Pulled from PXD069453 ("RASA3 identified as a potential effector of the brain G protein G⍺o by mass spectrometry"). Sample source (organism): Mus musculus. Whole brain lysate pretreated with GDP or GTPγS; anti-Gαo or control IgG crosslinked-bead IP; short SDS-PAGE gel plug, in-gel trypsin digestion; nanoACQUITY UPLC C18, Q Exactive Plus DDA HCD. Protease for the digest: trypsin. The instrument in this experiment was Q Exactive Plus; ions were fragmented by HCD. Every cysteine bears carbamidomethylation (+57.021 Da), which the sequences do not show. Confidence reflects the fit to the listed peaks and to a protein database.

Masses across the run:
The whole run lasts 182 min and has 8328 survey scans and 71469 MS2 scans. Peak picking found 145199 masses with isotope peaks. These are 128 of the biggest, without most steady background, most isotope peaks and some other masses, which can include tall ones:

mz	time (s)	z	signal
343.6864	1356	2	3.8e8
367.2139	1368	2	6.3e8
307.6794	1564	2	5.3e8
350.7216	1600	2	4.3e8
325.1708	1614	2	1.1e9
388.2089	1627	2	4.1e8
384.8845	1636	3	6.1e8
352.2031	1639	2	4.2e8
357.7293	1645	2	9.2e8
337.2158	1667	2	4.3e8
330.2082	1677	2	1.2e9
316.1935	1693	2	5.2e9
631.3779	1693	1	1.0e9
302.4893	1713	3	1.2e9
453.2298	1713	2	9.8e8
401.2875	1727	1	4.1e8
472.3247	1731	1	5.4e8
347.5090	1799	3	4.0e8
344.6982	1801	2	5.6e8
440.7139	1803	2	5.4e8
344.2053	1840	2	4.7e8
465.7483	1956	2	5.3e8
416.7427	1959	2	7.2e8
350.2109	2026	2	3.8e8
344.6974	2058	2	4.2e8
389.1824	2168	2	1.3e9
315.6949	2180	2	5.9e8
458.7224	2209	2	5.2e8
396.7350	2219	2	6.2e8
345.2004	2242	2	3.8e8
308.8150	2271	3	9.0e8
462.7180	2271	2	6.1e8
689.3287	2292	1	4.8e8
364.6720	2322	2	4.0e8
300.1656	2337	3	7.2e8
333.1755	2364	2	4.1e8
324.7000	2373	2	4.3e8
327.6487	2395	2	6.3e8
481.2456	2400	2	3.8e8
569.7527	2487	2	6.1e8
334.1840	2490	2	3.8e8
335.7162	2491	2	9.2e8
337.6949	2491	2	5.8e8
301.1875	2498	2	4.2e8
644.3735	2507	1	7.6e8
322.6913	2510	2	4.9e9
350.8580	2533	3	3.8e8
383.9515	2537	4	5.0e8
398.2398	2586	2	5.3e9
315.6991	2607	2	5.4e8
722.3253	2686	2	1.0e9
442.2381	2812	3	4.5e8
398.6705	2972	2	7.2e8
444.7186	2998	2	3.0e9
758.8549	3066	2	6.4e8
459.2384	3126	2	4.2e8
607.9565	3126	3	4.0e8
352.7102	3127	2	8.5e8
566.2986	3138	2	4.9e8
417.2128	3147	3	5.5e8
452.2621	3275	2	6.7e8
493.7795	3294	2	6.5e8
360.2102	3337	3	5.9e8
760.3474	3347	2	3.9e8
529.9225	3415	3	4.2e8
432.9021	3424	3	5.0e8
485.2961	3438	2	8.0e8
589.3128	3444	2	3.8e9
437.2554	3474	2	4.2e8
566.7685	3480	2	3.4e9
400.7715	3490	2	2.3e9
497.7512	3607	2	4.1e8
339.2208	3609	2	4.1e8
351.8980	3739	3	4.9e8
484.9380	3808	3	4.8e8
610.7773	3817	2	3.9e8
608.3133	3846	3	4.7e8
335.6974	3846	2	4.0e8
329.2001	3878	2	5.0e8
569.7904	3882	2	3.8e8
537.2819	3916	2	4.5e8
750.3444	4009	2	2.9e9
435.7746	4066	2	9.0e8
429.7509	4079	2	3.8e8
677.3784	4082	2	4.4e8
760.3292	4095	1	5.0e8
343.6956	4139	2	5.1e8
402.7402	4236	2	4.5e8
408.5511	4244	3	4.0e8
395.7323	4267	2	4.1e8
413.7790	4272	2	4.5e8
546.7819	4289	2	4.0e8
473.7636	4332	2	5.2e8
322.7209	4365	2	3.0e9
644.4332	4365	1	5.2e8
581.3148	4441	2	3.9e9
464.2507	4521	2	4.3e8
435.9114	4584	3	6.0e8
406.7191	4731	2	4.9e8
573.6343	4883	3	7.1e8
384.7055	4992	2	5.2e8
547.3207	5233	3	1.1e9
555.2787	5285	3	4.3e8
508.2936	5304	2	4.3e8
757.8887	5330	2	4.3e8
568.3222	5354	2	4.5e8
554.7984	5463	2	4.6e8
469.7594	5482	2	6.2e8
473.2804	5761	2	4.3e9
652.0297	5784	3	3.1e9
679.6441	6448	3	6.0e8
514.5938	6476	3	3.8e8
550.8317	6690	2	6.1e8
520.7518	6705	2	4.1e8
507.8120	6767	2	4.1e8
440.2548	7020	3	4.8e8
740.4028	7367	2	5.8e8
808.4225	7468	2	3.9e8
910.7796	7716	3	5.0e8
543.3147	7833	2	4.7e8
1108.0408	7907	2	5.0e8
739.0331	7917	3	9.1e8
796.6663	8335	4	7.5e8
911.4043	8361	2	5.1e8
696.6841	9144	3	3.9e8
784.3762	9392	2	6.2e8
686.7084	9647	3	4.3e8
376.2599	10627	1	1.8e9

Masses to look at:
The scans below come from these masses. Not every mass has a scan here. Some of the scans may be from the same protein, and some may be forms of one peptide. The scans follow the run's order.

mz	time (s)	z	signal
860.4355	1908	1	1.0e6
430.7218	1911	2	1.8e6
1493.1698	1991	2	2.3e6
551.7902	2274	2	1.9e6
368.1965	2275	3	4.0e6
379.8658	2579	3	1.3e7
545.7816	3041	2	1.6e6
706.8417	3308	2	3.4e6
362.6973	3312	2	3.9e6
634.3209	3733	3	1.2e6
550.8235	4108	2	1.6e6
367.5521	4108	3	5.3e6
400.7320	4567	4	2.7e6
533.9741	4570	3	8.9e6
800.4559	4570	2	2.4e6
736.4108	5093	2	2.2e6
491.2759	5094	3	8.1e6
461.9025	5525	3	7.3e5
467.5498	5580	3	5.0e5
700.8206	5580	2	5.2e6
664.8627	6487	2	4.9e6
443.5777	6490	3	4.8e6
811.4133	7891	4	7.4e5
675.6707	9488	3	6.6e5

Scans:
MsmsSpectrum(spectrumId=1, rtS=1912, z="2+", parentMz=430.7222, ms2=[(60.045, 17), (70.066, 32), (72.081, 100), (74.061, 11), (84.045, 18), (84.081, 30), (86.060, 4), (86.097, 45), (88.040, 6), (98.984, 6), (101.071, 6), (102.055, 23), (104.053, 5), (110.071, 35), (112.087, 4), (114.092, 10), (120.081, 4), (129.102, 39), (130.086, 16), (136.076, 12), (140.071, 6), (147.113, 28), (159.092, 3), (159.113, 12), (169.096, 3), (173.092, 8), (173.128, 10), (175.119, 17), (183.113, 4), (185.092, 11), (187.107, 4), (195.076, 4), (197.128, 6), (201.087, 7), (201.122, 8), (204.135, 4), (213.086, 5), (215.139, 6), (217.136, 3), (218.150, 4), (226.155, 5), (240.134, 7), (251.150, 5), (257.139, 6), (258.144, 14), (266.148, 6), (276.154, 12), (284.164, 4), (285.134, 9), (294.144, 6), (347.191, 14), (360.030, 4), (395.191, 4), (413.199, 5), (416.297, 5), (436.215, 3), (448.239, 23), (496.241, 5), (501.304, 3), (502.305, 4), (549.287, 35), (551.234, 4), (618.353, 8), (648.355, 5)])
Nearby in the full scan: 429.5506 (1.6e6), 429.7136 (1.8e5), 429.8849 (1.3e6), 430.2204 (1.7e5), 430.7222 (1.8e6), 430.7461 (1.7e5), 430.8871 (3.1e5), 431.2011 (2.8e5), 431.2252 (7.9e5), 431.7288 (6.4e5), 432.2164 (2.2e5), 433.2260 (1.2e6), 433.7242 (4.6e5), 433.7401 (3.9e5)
Candidate: [-17.0265]-QTVTTAEK (confidence 0.99)
Matched peaks:
  72.081 imm. V
  129.102 y1-H2O
  549.287 y5
  84.081 imm. K-NH3
  147.113 y1
  448.239 y4
  102.055 imm. E
  84.045 a1
  130.086 y1-NH3
  258.144 y2-H2O
  347.191 y3
  276.154 y2
  74.061 imm. T
  185.092 a2
  173.128 int. TV-CO
  173.092 int. TA
  201.122 int. TV
  201.087 int. AE
  101.071 imm. Q
  294.144 b3-H2O
  496.241 b5-H2O
  413.199 b4
  213.086 b2
  648.355 y6
  195.076 b2-H2O
  183.113 int. TV-H2O
  395.191 b4-H2O

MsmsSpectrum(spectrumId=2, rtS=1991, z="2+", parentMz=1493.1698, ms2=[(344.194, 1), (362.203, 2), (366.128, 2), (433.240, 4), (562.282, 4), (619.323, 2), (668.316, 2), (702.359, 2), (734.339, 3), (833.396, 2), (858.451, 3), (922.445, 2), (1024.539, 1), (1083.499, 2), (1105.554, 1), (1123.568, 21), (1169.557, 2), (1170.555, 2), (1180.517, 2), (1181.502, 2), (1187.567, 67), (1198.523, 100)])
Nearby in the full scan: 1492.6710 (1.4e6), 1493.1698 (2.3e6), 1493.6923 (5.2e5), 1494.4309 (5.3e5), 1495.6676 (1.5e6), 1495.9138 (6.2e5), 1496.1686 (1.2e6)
Candidate: none found

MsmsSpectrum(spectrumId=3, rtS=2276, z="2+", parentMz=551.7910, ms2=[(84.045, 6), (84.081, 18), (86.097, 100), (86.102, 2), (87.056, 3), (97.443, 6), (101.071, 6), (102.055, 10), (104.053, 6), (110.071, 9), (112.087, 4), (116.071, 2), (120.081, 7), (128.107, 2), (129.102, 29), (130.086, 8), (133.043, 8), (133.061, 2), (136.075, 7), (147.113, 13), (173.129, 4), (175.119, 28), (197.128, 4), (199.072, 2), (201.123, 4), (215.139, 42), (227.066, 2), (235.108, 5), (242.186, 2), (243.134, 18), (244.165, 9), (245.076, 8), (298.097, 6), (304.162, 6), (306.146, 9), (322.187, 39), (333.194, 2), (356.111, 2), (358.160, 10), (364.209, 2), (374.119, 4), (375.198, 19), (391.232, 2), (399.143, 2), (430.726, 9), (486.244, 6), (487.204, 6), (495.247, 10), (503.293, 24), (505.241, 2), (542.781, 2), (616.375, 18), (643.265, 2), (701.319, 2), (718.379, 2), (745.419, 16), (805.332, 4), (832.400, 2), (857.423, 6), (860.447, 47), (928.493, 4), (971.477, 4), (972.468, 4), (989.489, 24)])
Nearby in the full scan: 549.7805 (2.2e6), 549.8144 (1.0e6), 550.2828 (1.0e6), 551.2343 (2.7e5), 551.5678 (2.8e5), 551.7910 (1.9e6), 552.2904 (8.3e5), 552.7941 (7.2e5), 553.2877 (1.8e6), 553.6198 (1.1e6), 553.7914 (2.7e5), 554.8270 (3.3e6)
Candidate: IEDELKAER (confidence 0.99)
Matched peaks:
  86.097 imm. L/I
  860.447 y7
  215.139 a2
  175.119 y1
  503.293 y4
  989.489 y8
  375.198 y3
  243.134 b2
  616.375 y5
  84.081 imm. K-NH3
  745.419 y6
  102.055 imm. E
  495.247 y8^2
  358.160 b3
  430.726 y7^2
  245.076 int. ED
  84.045 imm. E-H2O
  486.244 y8-H2O^2
  487.204 b4
  304.162 y2
  374.119 int. EDE
  112.087 imm. R-NH3
  972.468 y8-NH3
  971.477 y8-H2O
  364.209 y6-H2O^2
  227.066 int. ED-H2O
  542.781 precursor-H2O^2
  242.186 int. LK
  356.111 int. EDE-H2O

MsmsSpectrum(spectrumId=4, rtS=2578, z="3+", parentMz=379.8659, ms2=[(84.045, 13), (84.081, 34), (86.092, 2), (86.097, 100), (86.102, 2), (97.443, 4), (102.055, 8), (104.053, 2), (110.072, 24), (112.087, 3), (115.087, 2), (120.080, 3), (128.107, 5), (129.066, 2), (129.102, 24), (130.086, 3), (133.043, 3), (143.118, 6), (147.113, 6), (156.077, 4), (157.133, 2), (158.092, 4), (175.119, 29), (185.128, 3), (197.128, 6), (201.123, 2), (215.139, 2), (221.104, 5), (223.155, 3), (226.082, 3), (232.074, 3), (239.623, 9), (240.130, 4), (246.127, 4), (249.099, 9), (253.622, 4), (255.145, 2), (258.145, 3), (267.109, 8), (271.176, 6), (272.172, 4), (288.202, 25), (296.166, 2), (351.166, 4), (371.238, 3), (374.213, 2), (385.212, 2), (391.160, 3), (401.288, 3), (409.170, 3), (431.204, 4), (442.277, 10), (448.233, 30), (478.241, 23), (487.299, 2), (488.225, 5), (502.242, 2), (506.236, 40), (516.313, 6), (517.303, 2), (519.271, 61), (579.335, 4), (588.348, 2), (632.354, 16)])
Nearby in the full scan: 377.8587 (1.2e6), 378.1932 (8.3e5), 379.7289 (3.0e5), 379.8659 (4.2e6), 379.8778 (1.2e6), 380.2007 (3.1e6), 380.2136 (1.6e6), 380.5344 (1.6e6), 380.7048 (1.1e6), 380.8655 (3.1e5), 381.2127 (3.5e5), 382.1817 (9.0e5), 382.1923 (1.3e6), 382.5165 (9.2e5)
Candidate: [-17.0265]-QKEHIACLR (confidence 0.99)
Matched peaks:
  86.097 imm. L/I
  519.271 y4
  506.236 b4
  84.081 imm. K-NH3
  448.233 y3
  175.119 y1
  288.202 y2
  110.072 imm. H
  478.241 a4
  632.354 y5
  84.045 a1
  249.099 int. EH-H2O
  102.055 imm. E
  267.109 int. EH
  271.176 y2-NH3
  488.225 b4-H2O
  158.092 y1-NH3
  431.204 y3-NH3
  351.166 b3-H2O
  253.622 b4^2
  185.128 int. IA
  258.145 int. KE
  232.074 int. AC
  133.043 imm. C(cam)
  112.087 imm. R-NH3
  157.133 int. IA-CO
  502.242 y4-NH3
  385.212 y6^2

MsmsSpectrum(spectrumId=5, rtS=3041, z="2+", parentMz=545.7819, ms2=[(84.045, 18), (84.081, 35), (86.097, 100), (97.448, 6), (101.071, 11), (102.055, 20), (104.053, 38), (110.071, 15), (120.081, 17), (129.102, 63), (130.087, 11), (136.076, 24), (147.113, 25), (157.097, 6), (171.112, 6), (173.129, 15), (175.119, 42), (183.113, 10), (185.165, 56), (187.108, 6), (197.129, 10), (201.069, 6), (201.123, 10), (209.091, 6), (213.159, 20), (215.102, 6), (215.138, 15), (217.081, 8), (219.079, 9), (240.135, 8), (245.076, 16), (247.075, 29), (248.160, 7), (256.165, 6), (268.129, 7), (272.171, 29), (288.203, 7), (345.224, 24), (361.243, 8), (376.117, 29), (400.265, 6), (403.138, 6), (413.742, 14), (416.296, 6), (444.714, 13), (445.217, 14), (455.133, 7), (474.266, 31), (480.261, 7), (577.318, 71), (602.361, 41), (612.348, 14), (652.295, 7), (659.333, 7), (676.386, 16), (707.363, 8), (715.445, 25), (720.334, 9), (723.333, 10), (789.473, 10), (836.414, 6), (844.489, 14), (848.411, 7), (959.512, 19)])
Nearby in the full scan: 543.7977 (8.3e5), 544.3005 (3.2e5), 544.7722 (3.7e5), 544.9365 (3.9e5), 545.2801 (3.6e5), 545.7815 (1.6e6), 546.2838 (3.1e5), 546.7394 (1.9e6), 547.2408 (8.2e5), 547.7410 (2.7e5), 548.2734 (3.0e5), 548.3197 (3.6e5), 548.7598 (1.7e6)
Candidate: MDELKEGLR (confidence 0.99)
Matched peaks:
  86.097 imm. L/I
  175.119 y1
  602.361 y5
  104.053 imm. M
  84.081 imm. K-NH3
  474.266 y4
  376.117 b3
  247.075 b2
  715.445 y6
  345.224 y3
  102.055 imm. E
  959.512 y8
  84.045 imm. E-H2O
  844.489 y7
  413.742 y7-H2O^2
  219.079 a2
  288.203 y2
  480.261 y8^2

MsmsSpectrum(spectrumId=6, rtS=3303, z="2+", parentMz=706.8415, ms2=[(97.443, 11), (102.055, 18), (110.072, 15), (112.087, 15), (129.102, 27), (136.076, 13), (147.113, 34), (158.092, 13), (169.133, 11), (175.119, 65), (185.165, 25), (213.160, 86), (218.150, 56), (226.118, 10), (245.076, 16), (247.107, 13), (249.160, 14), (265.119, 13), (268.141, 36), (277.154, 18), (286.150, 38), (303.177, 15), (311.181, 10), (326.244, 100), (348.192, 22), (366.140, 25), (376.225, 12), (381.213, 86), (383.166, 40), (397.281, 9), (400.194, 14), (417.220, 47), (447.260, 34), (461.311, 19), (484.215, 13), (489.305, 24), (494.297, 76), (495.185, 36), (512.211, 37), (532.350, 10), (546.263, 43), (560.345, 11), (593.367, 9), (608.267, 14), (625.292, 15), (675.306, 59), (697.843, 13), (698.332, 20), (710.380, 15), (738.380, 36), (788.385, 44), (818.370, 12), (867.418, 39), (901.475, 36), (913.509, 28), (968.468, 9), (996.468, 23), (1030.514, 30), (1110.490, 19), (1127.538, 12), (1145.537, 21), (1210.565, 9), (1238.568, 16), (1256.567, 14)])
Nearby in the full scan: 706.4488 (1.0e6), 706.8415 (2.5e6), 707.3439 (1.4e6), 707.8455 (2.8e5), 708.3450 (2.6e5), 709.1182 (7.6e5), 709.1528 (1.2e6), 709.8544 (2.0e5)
Candidate: [-17.0265]-QRDELIEENQR (confidence 0.99)
Matched peaks:
  175.119 y1
  675.306 y5
  417.220 y3
  788.385 y6
  546.263 y4
  383.166 b3
  867.418 b7
  286.150 y2-NH3
  512.211 b4
  738.380 b6
  901.475 y7
  495.185 b4-NH3
  268.141 b2
  1030.514 y8
  366.140 b3-NH3
  996.468 b8
  1145.537 y9
  698.332 precursor-NH3^2
  1110.490 b9
  102.055 imm. E
  245.076 int. DE
  1238.568 b10
  112.087 imm. R-NH3
  303.177 y2
  625.292 b5
  710.380 a6
  400.194 y3-NH3
  608.267 b5-NH3
  697.843 precursor-H2O^2
  484.215 a4
  158.092 y1-NH3
  1127.538 y9-H2O
  968.468 a8
  1210.565 a10

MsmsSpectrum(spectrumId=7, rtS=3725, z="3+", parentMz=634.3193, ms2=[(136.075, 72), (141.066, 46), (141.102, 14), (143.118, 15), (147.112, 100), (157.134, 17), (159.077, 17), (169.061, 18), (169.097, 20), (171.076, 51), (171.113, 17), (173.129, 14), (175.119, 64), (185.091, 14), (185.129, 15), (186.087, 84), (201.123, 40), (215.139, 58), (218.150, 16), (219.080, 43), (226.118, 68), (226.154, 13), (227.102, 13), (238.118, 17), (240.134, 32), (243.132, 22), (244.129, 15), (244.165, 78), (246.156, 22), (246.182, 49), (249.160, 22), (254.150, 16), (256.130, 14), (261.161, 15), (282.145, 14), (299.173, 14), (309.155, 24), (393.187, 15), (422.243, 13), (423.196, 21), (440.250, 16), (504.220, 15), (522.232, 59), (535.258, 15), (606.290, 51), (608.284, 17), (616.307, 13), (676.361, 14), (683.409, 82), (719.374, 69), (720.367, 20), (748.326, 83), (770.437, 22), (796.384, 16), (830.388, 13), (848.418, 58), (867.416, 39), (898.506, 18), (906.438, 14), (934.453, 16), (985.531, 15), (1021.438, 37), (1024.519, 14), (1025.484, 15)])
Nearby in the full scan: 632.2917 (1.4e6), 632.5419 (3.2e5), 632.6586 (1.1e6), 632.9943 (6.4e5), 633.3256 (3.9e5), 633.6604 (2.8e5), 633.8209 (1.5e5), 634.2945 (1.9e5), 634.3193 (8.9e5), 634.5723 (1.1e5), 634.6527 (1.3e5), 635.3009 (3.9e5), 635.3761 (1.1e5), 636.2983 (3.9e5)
Candidate: [+42.0106]-VNHEPEPASGASPGATIPK (confidence 0.90)
Matched peaks:
  147.112 y1
  748.326 b6
  683.409 y7
  244.165 y2
  226.118 int. PGA
  522.232 b4
  770.437 y8
  423.196 b7^2
  898.506 y10
  238.118 b2-H2O
  440.250 int. PGATI
  985.531 y11
  504.220 b4-H2O
  393.187 b3
  256.130 b2
  226.154 y2-H2O

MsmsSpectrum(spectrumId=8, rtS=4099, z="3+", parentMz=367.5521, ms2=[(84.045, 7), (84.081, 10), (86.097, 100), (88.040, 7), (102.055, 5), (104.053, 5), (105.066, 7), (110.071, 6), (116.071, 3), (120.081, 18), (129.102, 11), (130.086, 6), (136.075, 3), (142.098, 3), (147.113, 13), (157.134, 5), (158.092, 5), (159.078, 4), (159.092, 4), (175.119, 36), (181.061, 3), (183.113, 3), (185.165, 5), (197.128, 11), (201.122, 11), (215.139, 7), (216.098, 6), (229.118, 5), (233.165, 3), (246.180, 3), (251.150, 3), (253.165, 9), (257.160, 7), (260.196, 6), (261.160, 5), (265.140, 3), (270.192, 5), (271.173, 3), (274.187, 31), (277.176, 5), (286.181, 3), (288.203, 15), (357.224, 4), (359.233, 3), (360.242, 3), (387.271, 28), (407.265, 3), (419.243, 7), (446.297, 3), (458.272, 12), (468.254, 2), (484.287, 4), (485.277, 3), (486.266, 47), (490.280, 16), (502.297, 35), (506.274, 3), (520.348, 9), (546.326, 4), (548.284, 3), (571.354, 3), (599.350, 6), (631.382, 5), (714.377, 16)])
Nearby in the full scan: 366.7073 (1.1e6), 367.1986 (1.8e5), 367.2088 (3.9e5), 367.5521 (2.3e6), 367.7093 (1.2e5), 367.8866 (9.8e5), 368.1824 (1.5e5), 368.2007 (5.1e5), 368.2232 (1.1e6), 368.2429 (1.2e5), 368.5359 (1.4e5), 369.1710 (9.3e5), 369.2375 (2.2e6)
Candidate: LRSELDIVR (confidence 0.99)
Matched peaks:
  86.097 imm. L/I
  486.266 b4
  175.119 y1
  502.297 y4
  274.187 y2
  387.271 y3
  714.377 b6
  458.272 a4
  201.122 int. LD-CO
  253.165 b2-NH3
  84.045 imm. E-H2O
  88.040 imm. D
  257.160 y2-NH3
  599.350 b5
  158.092 y1-NH3
  229.118 int. LD
  270.192 b2
  102.055 imm. E
  357.224 b3
  484.287 y4-H2O
  571.354 a5
  468.254 b4-H2O

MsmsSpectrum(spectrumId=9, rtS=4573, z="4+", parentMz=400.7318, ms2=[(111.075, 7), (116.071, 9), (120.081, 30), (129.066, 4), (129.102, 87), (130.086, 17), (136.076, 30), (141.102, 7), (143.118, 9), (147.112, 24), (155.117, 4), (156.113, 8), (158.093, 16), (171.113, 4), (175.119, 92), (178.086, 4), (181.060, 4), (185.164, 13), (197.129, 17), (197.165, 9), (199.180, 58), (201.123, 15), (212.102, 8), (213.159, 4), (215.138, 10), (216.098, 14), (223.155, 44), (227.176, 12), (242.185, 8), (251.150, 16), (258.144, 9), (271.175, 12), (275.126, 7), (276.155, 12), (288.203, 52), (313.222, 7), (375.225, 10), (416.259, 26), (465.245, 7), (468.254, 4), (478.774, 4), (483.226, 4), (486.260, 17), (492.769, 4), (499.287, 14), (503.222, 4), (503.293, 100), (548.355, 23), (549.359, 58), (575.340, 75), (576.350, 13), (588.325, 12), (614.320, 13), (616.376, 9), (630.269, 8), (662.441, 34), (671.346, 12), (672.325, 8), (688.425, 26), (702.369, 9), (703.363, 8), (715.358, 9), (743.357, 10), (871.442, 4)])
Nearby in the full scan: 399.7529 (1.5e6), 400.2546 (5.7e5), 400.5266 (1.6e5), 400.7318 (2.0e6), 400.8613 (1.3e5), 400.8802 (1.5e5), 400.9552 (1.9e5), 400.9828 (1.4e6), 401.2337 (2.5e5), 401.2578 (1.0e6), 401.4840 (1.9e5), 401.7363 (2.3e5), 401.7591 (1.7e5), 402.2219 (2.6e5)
Candidate: KLAGEKDELLSQIR (confidence 0.99)
Matched peaks:
  503.293 y4
  175.119 y1
  288.203 y2
  416.259 y3
  486.260 y4-NH3
  158.093 y1-NH3
  499.287 b5
  271.175 y2-NH3
  671.346 y12-NH3^2
  616.376 y5
  242.185 b2
  313.222 b3
  492.769 b9^2
  871.442 b8

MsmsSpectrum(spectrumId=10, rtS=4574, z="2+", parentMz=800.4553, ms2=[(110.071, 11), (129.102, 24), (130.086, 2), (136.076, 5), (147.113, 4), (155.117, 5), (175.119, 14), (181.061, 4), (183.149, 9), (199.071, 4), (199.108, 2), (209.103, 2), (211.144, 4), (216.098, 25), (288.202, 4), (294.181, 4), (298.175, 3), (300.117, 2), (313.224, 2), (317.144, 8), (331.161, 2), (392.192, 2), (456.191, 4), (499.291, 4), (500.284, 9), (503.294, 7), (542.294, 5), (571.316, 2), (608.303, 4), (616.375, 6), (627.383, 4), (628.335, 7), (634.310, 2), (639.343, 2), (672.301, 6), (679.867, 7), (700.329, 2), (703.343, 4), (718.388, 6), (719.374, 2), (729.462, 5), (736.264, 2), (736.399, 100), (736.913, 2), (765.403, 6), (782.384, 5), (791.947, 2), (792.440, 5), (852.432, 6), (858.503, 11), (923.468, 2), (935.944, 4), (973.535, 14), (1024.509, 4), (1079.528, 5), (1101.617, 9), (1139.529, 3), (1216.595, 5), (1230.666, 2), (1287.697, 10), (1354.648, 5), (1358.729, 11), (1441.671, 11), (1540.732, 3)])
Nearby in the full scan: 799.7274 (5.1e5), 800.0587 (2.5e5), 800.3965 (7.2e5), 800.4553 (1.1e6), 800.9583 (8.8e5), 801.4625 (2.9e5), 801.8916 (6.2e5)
Same neutral mass as scan 9, at another charge and at about the same time. The peaks in common include scan 9's b3, b5, y1, y2, y4 and y5.
Candidate: KLAGEKDELLSQIR (confidence 0.99)
Matched peaks:
  216.098 int. SQ
  175.119 y1
  973.535 y8
  858.503 y7
  1358.729 y12
  1287.697 y11
  1101.617 y9
  679.867 y12^2
  503.294 y4
  616.375 y5
  729.462 y6
  288.202 y2
  627.383 b6
  499.291 b5
  791.947 precursor-NH3^2
  313.224 b3
  1230.666 y10

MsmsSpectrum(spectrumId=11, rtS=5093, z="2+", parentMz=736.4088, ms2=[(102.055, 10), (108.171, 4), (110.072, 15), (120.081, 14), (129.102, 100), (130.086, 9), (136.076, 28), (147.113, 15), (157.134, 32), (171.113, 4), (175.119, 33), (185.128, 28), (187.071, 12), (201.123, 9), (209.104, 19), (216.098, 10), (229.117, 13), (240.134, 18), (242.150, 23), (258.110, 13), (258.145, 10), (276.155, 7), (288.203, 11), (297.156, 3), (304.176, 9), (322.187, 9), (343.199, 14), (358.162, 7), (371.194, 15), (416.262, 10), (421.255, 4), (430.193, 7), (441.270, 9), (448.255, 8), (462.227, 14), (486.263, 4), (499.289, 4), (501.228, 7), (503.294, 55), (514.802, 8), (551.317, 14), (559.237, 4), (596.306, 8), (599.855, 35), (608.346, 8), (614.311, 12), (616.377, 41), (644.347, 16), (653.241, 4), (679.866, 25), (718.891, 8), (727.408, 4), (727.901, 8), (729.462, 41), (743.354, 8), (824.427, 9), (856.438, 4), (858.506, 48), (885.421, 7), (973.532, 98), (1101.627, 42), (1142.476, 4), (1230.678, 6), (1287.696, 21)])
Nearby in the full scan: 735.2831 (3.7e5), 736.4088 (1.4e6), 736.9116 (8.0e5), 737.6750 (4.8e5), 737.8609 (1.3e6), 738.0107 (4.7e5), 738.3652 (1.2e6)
Relative to scan 10, the neutral mass is about 128.09 Da lighter. Recurring here: scan 10's y5, y6, y7, y8, y9, y10, y11 and y12^2. Shifted by that mass: that scan's b3 to 185.128 (b2 here), b5 to 371.194 (b4 here), b6 to 499.289 (b5 here).
Candidate: LAGEKDELLSQIR (confidence 0.99)
Matched peaks:
  973.532 y8
  503.294 y4
  858.506 y7
  1101.627 y9
  729.462 y6
  616.377 y5
  175.119 y1
  157.134 a2
  185.128 b2
  679.866 y12^2
  242.150 b3
  1287.696 y11
  240.134 int. EK-H2O
  644.347 y11^2
  371.194 b4
  551.317 y9^2
  343.199 a4
  258.110 int. AGE
  614.311 b6
  187.071 int. GE
  288.203 y2
  258.145 int. EK
  216.098 int. SQ
  416.262 y3
  102.055 imm. E
  201.123 int. LS
  743.354 b7
  596.306 b6-H2O
  727.901 precursor-NH3^2
  358.162 int. DEL
  430.193 int. GEKD
  1230.678 y10
  727.408 precursor-H2O^2
  856.438 b8
  486.263 y4-NH3
  499.289 b5

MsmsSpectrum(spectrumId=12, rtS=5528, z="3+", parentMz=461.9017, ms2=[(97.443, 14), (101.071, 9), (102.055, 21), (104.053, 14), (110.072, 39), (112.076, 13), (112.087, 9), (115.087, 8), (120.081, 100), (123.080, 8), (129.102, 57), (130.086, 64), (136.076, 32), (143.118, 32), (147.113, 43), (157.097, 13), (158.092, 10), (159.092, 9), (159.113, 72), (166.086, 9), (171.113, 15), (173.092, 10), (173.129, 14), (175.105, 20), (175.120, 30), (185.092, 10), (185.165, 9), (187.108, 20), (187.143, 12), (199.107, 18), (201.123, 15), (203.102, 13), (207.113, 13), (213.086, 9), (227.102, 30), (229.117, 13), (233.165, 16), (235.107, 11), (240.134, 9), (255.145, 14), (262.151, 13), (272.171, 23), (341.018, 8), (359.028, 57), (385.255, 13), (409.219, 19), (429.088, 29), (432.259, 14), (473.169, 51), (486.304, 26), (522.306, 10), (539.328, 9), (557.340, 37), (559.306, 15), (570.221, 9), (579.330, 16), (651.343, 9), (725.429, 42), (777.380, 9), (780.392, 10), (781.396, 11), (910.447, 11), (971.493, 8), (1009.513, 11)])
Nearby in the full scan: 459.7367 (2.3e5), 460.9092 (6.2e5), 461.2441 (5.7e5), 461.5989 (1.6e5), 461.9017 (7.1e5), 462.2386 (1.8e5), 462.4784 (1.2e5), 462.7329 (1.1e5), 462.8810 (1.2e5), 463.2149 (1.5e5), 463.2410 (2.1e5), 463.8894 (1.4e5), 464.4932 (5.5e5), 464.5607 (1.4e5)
Candidate: SVPEMDPAATIPR (confidence 0.99)
Matched peaks:
  159.113 a2
  473.169 int. PEMD
  725.429 y7
  557.340 y5
  175.120 y1
  486.304 y4
  272.171 y2
  102.055 imm. E
  187.108 b2
  255.145 y2-NH3
  104.053 imm. M
  385.255 y3
  158.092 y1-NH3
  539.328 y5-H2O
  112.087 imm. R-NH3
  240.134 int. PAA
  570.221 int. PEMDP
  971.493 y9

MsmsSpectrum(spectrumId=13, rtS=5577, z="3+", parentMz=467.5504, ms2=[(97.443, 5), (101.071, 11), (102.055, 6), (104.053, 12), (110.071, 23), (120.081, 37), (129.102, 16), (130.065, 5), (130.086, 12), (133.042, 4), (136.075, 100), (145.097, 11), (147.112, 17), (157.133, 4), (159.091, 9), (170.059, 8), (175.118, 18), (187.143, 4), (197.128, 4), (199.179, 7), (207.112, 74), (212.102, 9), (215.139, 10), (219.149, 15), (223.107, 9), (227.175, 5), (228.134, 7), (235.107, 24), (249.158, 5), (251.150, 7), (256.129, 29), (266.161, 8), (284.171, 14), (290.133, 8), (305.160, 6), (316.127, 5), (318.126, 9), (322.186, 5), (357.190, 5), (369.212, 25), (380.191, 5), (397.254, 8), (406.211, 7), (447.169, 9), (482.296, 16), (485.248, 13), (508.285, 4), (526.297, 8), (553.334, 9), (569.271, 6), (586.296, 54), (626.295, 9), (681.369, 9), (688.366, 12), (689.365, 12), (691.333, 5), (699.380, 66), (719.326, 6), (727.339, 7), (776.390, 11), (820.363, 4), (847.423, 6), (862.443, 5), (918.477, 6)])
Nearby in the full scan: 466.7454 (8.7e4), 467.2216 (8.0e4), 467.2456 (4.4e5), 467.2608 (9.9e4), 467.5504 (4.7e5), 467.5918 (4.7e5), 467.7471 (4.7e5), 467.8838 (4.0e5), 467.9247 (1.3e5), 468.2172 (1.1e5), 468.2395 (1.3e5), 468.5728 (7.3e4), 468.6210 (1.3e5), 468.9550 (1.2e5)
Candidate: MWEVQTGYCVK (confidence 0.99)
Matched peaks:
  136.075 imm. Y
  147.112 y1
  129.102 y1-H2O
  130.086 y1-NH3
  104.053 imm. M
  101.071 imm. Q
  318.126 b2
  447.169 b3
  626.295 y5
  159.091 imm. W
  290.133 a2
  727.339 y6
  406.211 y3
  102.055 imm. E
  569.271 y4
  133.042 imm. C(cam)

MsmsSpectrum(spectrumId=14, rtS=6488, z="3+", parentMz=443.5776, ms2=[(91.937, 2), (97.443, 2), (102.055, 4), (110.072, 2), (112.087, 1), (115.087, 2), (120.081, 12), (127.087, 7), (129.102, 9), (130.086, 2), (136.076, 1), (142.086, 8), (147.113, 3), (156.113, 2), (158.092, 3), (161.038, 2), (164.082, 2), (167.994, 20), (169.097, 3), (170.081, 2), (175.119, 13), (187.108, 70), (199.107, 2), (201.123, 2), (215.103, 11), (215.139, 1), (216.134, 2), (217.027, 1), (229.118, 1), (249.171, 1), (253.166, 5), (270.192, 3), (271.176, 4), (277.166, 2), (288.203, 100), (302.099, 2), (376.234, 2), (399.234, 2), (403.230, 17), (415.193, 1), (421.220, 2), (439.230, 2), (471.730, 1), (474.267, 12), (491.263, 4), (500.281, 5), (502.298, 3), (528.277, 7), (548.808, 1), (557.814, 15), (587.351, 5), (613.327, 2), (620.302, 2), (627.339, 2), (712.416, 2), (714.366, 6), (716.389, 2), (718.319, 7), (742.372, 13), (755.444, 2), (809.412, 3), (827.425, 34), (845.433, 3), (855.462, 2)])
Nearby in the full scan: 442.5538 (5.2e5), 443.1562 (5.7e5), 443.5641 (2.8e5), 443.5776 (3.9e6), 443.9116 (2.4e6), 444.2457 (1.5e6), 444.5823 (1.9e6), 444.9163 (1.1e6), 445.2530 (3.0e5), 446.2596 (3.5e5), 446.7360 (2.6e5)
Candidate: DVLREELADLR (confidence 0.99)
Matched peaks:
  288.203 y2
  187.108 a2
  827.425 y7-H2O
  403.230 y3
  557.814 y9^2
  742.372 b6
  175.119 y1
  474.267 y4
  215.103 b2
  528.277 int. LREE
  587.351 y5
  271.176 y2-NH3
  102.055 imm. E
  158.092 y1-NH3
  845.433 y7
  270.192 y2-H2O
  855.462 b7
  613.327 b5
  201.123 int. DL-CO
  716.389 y6
  399.234 int. LRE
  229.118 int. DL
  548.808 y9-H2O^2
  112.087 imm. R-NH3
  415.193 int. REE

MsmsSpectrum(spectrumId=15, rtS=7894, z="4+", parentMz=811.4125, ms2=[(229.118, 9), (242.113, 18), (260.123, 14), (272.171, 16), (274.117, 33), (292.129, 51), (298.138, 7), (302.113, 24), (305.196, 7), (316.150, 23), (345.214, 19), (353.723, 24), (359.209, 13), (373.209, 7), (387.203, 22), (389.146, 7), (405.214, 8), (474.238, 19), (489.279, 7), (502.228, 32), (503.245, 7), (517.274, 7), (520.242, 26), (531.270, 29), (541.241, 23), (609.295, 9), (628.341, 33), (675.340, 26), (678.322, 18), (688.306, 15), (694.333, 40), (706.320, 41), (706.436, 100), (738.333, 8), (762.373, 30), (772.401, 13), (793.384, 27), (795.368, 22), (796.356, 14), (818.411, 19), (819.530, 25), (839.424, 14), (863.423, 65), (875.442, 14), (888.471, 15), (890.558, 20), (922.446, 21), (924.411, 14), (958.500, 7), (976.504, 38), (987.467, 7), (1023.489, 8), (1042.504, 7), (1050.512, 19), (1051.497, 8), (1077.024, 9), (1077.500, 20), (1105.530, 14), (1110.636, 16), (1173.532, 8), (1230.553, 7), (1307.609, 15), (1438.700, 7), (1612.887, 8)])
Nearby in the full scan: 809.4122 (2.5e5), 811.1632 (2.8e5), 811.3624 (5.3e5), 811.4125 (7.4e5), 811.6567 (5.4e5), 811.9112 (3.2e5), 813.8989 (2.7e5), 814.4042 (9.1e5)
Candidate: NFGEEKIPQSHIQQICENILTSGENLSR selected as M+1 (confidence 0.70); or NFGEEKIPQSHIQQICEN[+0.9840]ILTSGENLSR (confidence 0.15); or anything else (confidence 0.15)
Deamidation and a 13C precursor both add about 1 Da.
Matched peaks (top candidate):
  863.423 y8
  976.504 y9
  762.373 y7
  675.340 y6
  302.113 b3-NH3
  922.446 y16-H2O^2
  818.411 b7
  688.306 b6-NH3
  875.442 b15^2
  1077.024 b18^2
  738.333 y13-NH3^2
  958.500 y9-H2O
  489.279 y4

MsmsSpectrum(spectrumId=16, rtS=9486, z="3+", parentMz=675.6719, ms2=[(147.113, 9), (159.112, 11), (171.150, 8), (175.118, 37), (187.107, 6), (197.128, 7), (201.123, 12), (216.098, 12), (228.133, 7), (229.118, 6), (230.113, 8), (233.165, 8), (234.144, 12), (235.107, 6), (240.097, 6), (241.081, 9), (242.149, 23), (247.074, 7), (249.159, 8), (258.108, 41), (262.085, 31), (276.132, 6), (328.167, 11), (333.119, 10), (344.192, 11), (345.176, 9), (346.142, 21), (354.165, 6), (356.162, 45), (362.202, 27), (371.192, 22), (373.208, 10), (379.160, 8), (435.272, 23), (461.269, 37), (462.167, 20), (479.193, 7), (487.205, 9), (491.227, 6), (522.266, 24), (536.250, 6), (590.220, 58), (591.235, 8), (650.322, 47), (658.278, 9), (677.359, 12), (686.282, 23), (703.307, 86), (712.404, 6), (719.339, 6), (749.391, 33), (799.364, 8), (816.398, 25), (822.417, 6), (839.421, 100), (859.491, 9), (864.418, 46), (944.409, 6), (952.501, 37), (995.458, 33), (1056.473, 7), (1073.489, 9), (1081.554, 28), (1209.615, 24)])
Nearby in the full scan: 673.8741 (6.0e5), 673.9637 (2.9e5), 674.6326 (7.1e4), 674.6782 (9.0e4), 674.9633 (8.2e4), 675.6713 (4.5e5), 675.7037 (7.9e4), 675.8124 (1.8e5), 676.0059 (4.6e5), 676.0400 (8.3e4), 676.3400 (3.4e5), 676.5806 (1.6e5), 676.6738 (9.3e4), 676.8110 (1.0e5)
Candidate: NM[+15.9949]AEQIIQEIYSQVQSK (confidence 0.99)
Matched peaks:
  839.421 y7
  703.307 b6
  590.220 b5
  258.108 int. EQ
  952.501 y8
  461.269 y4
  262.085 b2
  1081.554 y9
  362.202 y3
  816.398 b7
  1209.615 y10
  686.282 b6-NH3
  242.149 int. QI
  371.192 int. EQI
  462.167 b4
  234.144 y2
  216.098 int. SQ
  344.192 y3-H2O
  333.119 b3
  345.176 y3-NH3
  147.113 y1
  1073.489 b9
  379.160 int. YSQ
  799.364 b7-NH3
  230.113 int. EQ-CO
  228.133 int. QV
  1056.473 b9-NH3
  240.097 int. EQ-H2O

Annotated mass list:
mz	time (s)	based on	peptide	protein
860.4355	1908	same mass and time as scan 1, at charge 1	[-17.0265]-QTVTTAEK	Lrrfip2
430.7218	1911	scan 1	[-17.0265]-QTVTTAEK	Lrrfip2
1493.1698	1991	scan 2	unassigned	-
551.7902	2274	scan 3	IEDELKAER	Lrrfip2
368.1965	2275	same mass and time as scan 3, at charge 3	IEDELKAER	Lrrfip2
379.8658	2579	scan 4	[-17.0265]-QKEHIACLR	Lrrfip2
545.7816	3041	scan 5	MDELKEGLR	Lrrfip2
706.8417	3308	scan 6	[-17.0265]-QRDELIEENQR	Lrrfip2
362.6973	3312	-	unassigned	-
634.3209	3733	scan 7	[+42.0106]-VNHEPEPASGASPGATIPK	Bin1
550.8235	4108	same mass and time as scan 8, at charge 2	LRSELDIVR	Tom1l2
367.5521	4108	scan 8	LRSELDIVR	Tom1l2
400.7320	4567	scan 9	KLAGEKDELLSQIR	Lrrfip2
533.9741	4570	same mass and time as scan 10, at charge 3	KLAGEKDELLSQIR	Lrrfip2
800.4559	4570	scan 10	KLAGEKDELLSQIR	Lrrfip2
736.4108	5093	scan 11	LAGEKDELLSQIR	Lrrfip2
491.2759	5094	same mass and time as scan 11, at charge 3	LAGEKDELLSQIR	Lrrfip2
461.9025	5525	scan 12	SVPEMDPAATIPR	Tom1l2
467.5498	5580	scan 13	MWEVQTGYCVK	Pafah1b1
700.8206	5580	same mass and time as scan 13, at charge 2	MWEVQTGYCVK	Pafah1b1
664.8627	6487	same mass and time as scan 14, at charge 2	DVLREELADLR	Lrrfip2
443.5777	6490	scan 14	DVLREELADLR	Lrrfip2
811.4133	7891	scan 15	NFGEEKIPQSHIQQICENILTSGENLSR selected as M+1 (uncertain)	Lancl1
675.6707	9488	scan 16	NM[+15.9949]AEQIIQEIYSQVQSK	Tkt

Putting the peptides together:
- Scans 1, 3, 4, 5, 6, 9, 10, 11 and 14: 8 peptides of Leucine-rich repeat flightless-interacting protein 2 (Lrrfip2, A0A668KLE1). These scans cover residues 443-462, 494-502, 506-524, 573-586 and 672-680 of its 722 residues.
- Scans 8 and 12: 2 peptides of TOM1-like protein 2 (Tom1l2, Q5SRX1). These scans cover residues 168-180 and 224-232 of its 507 residues.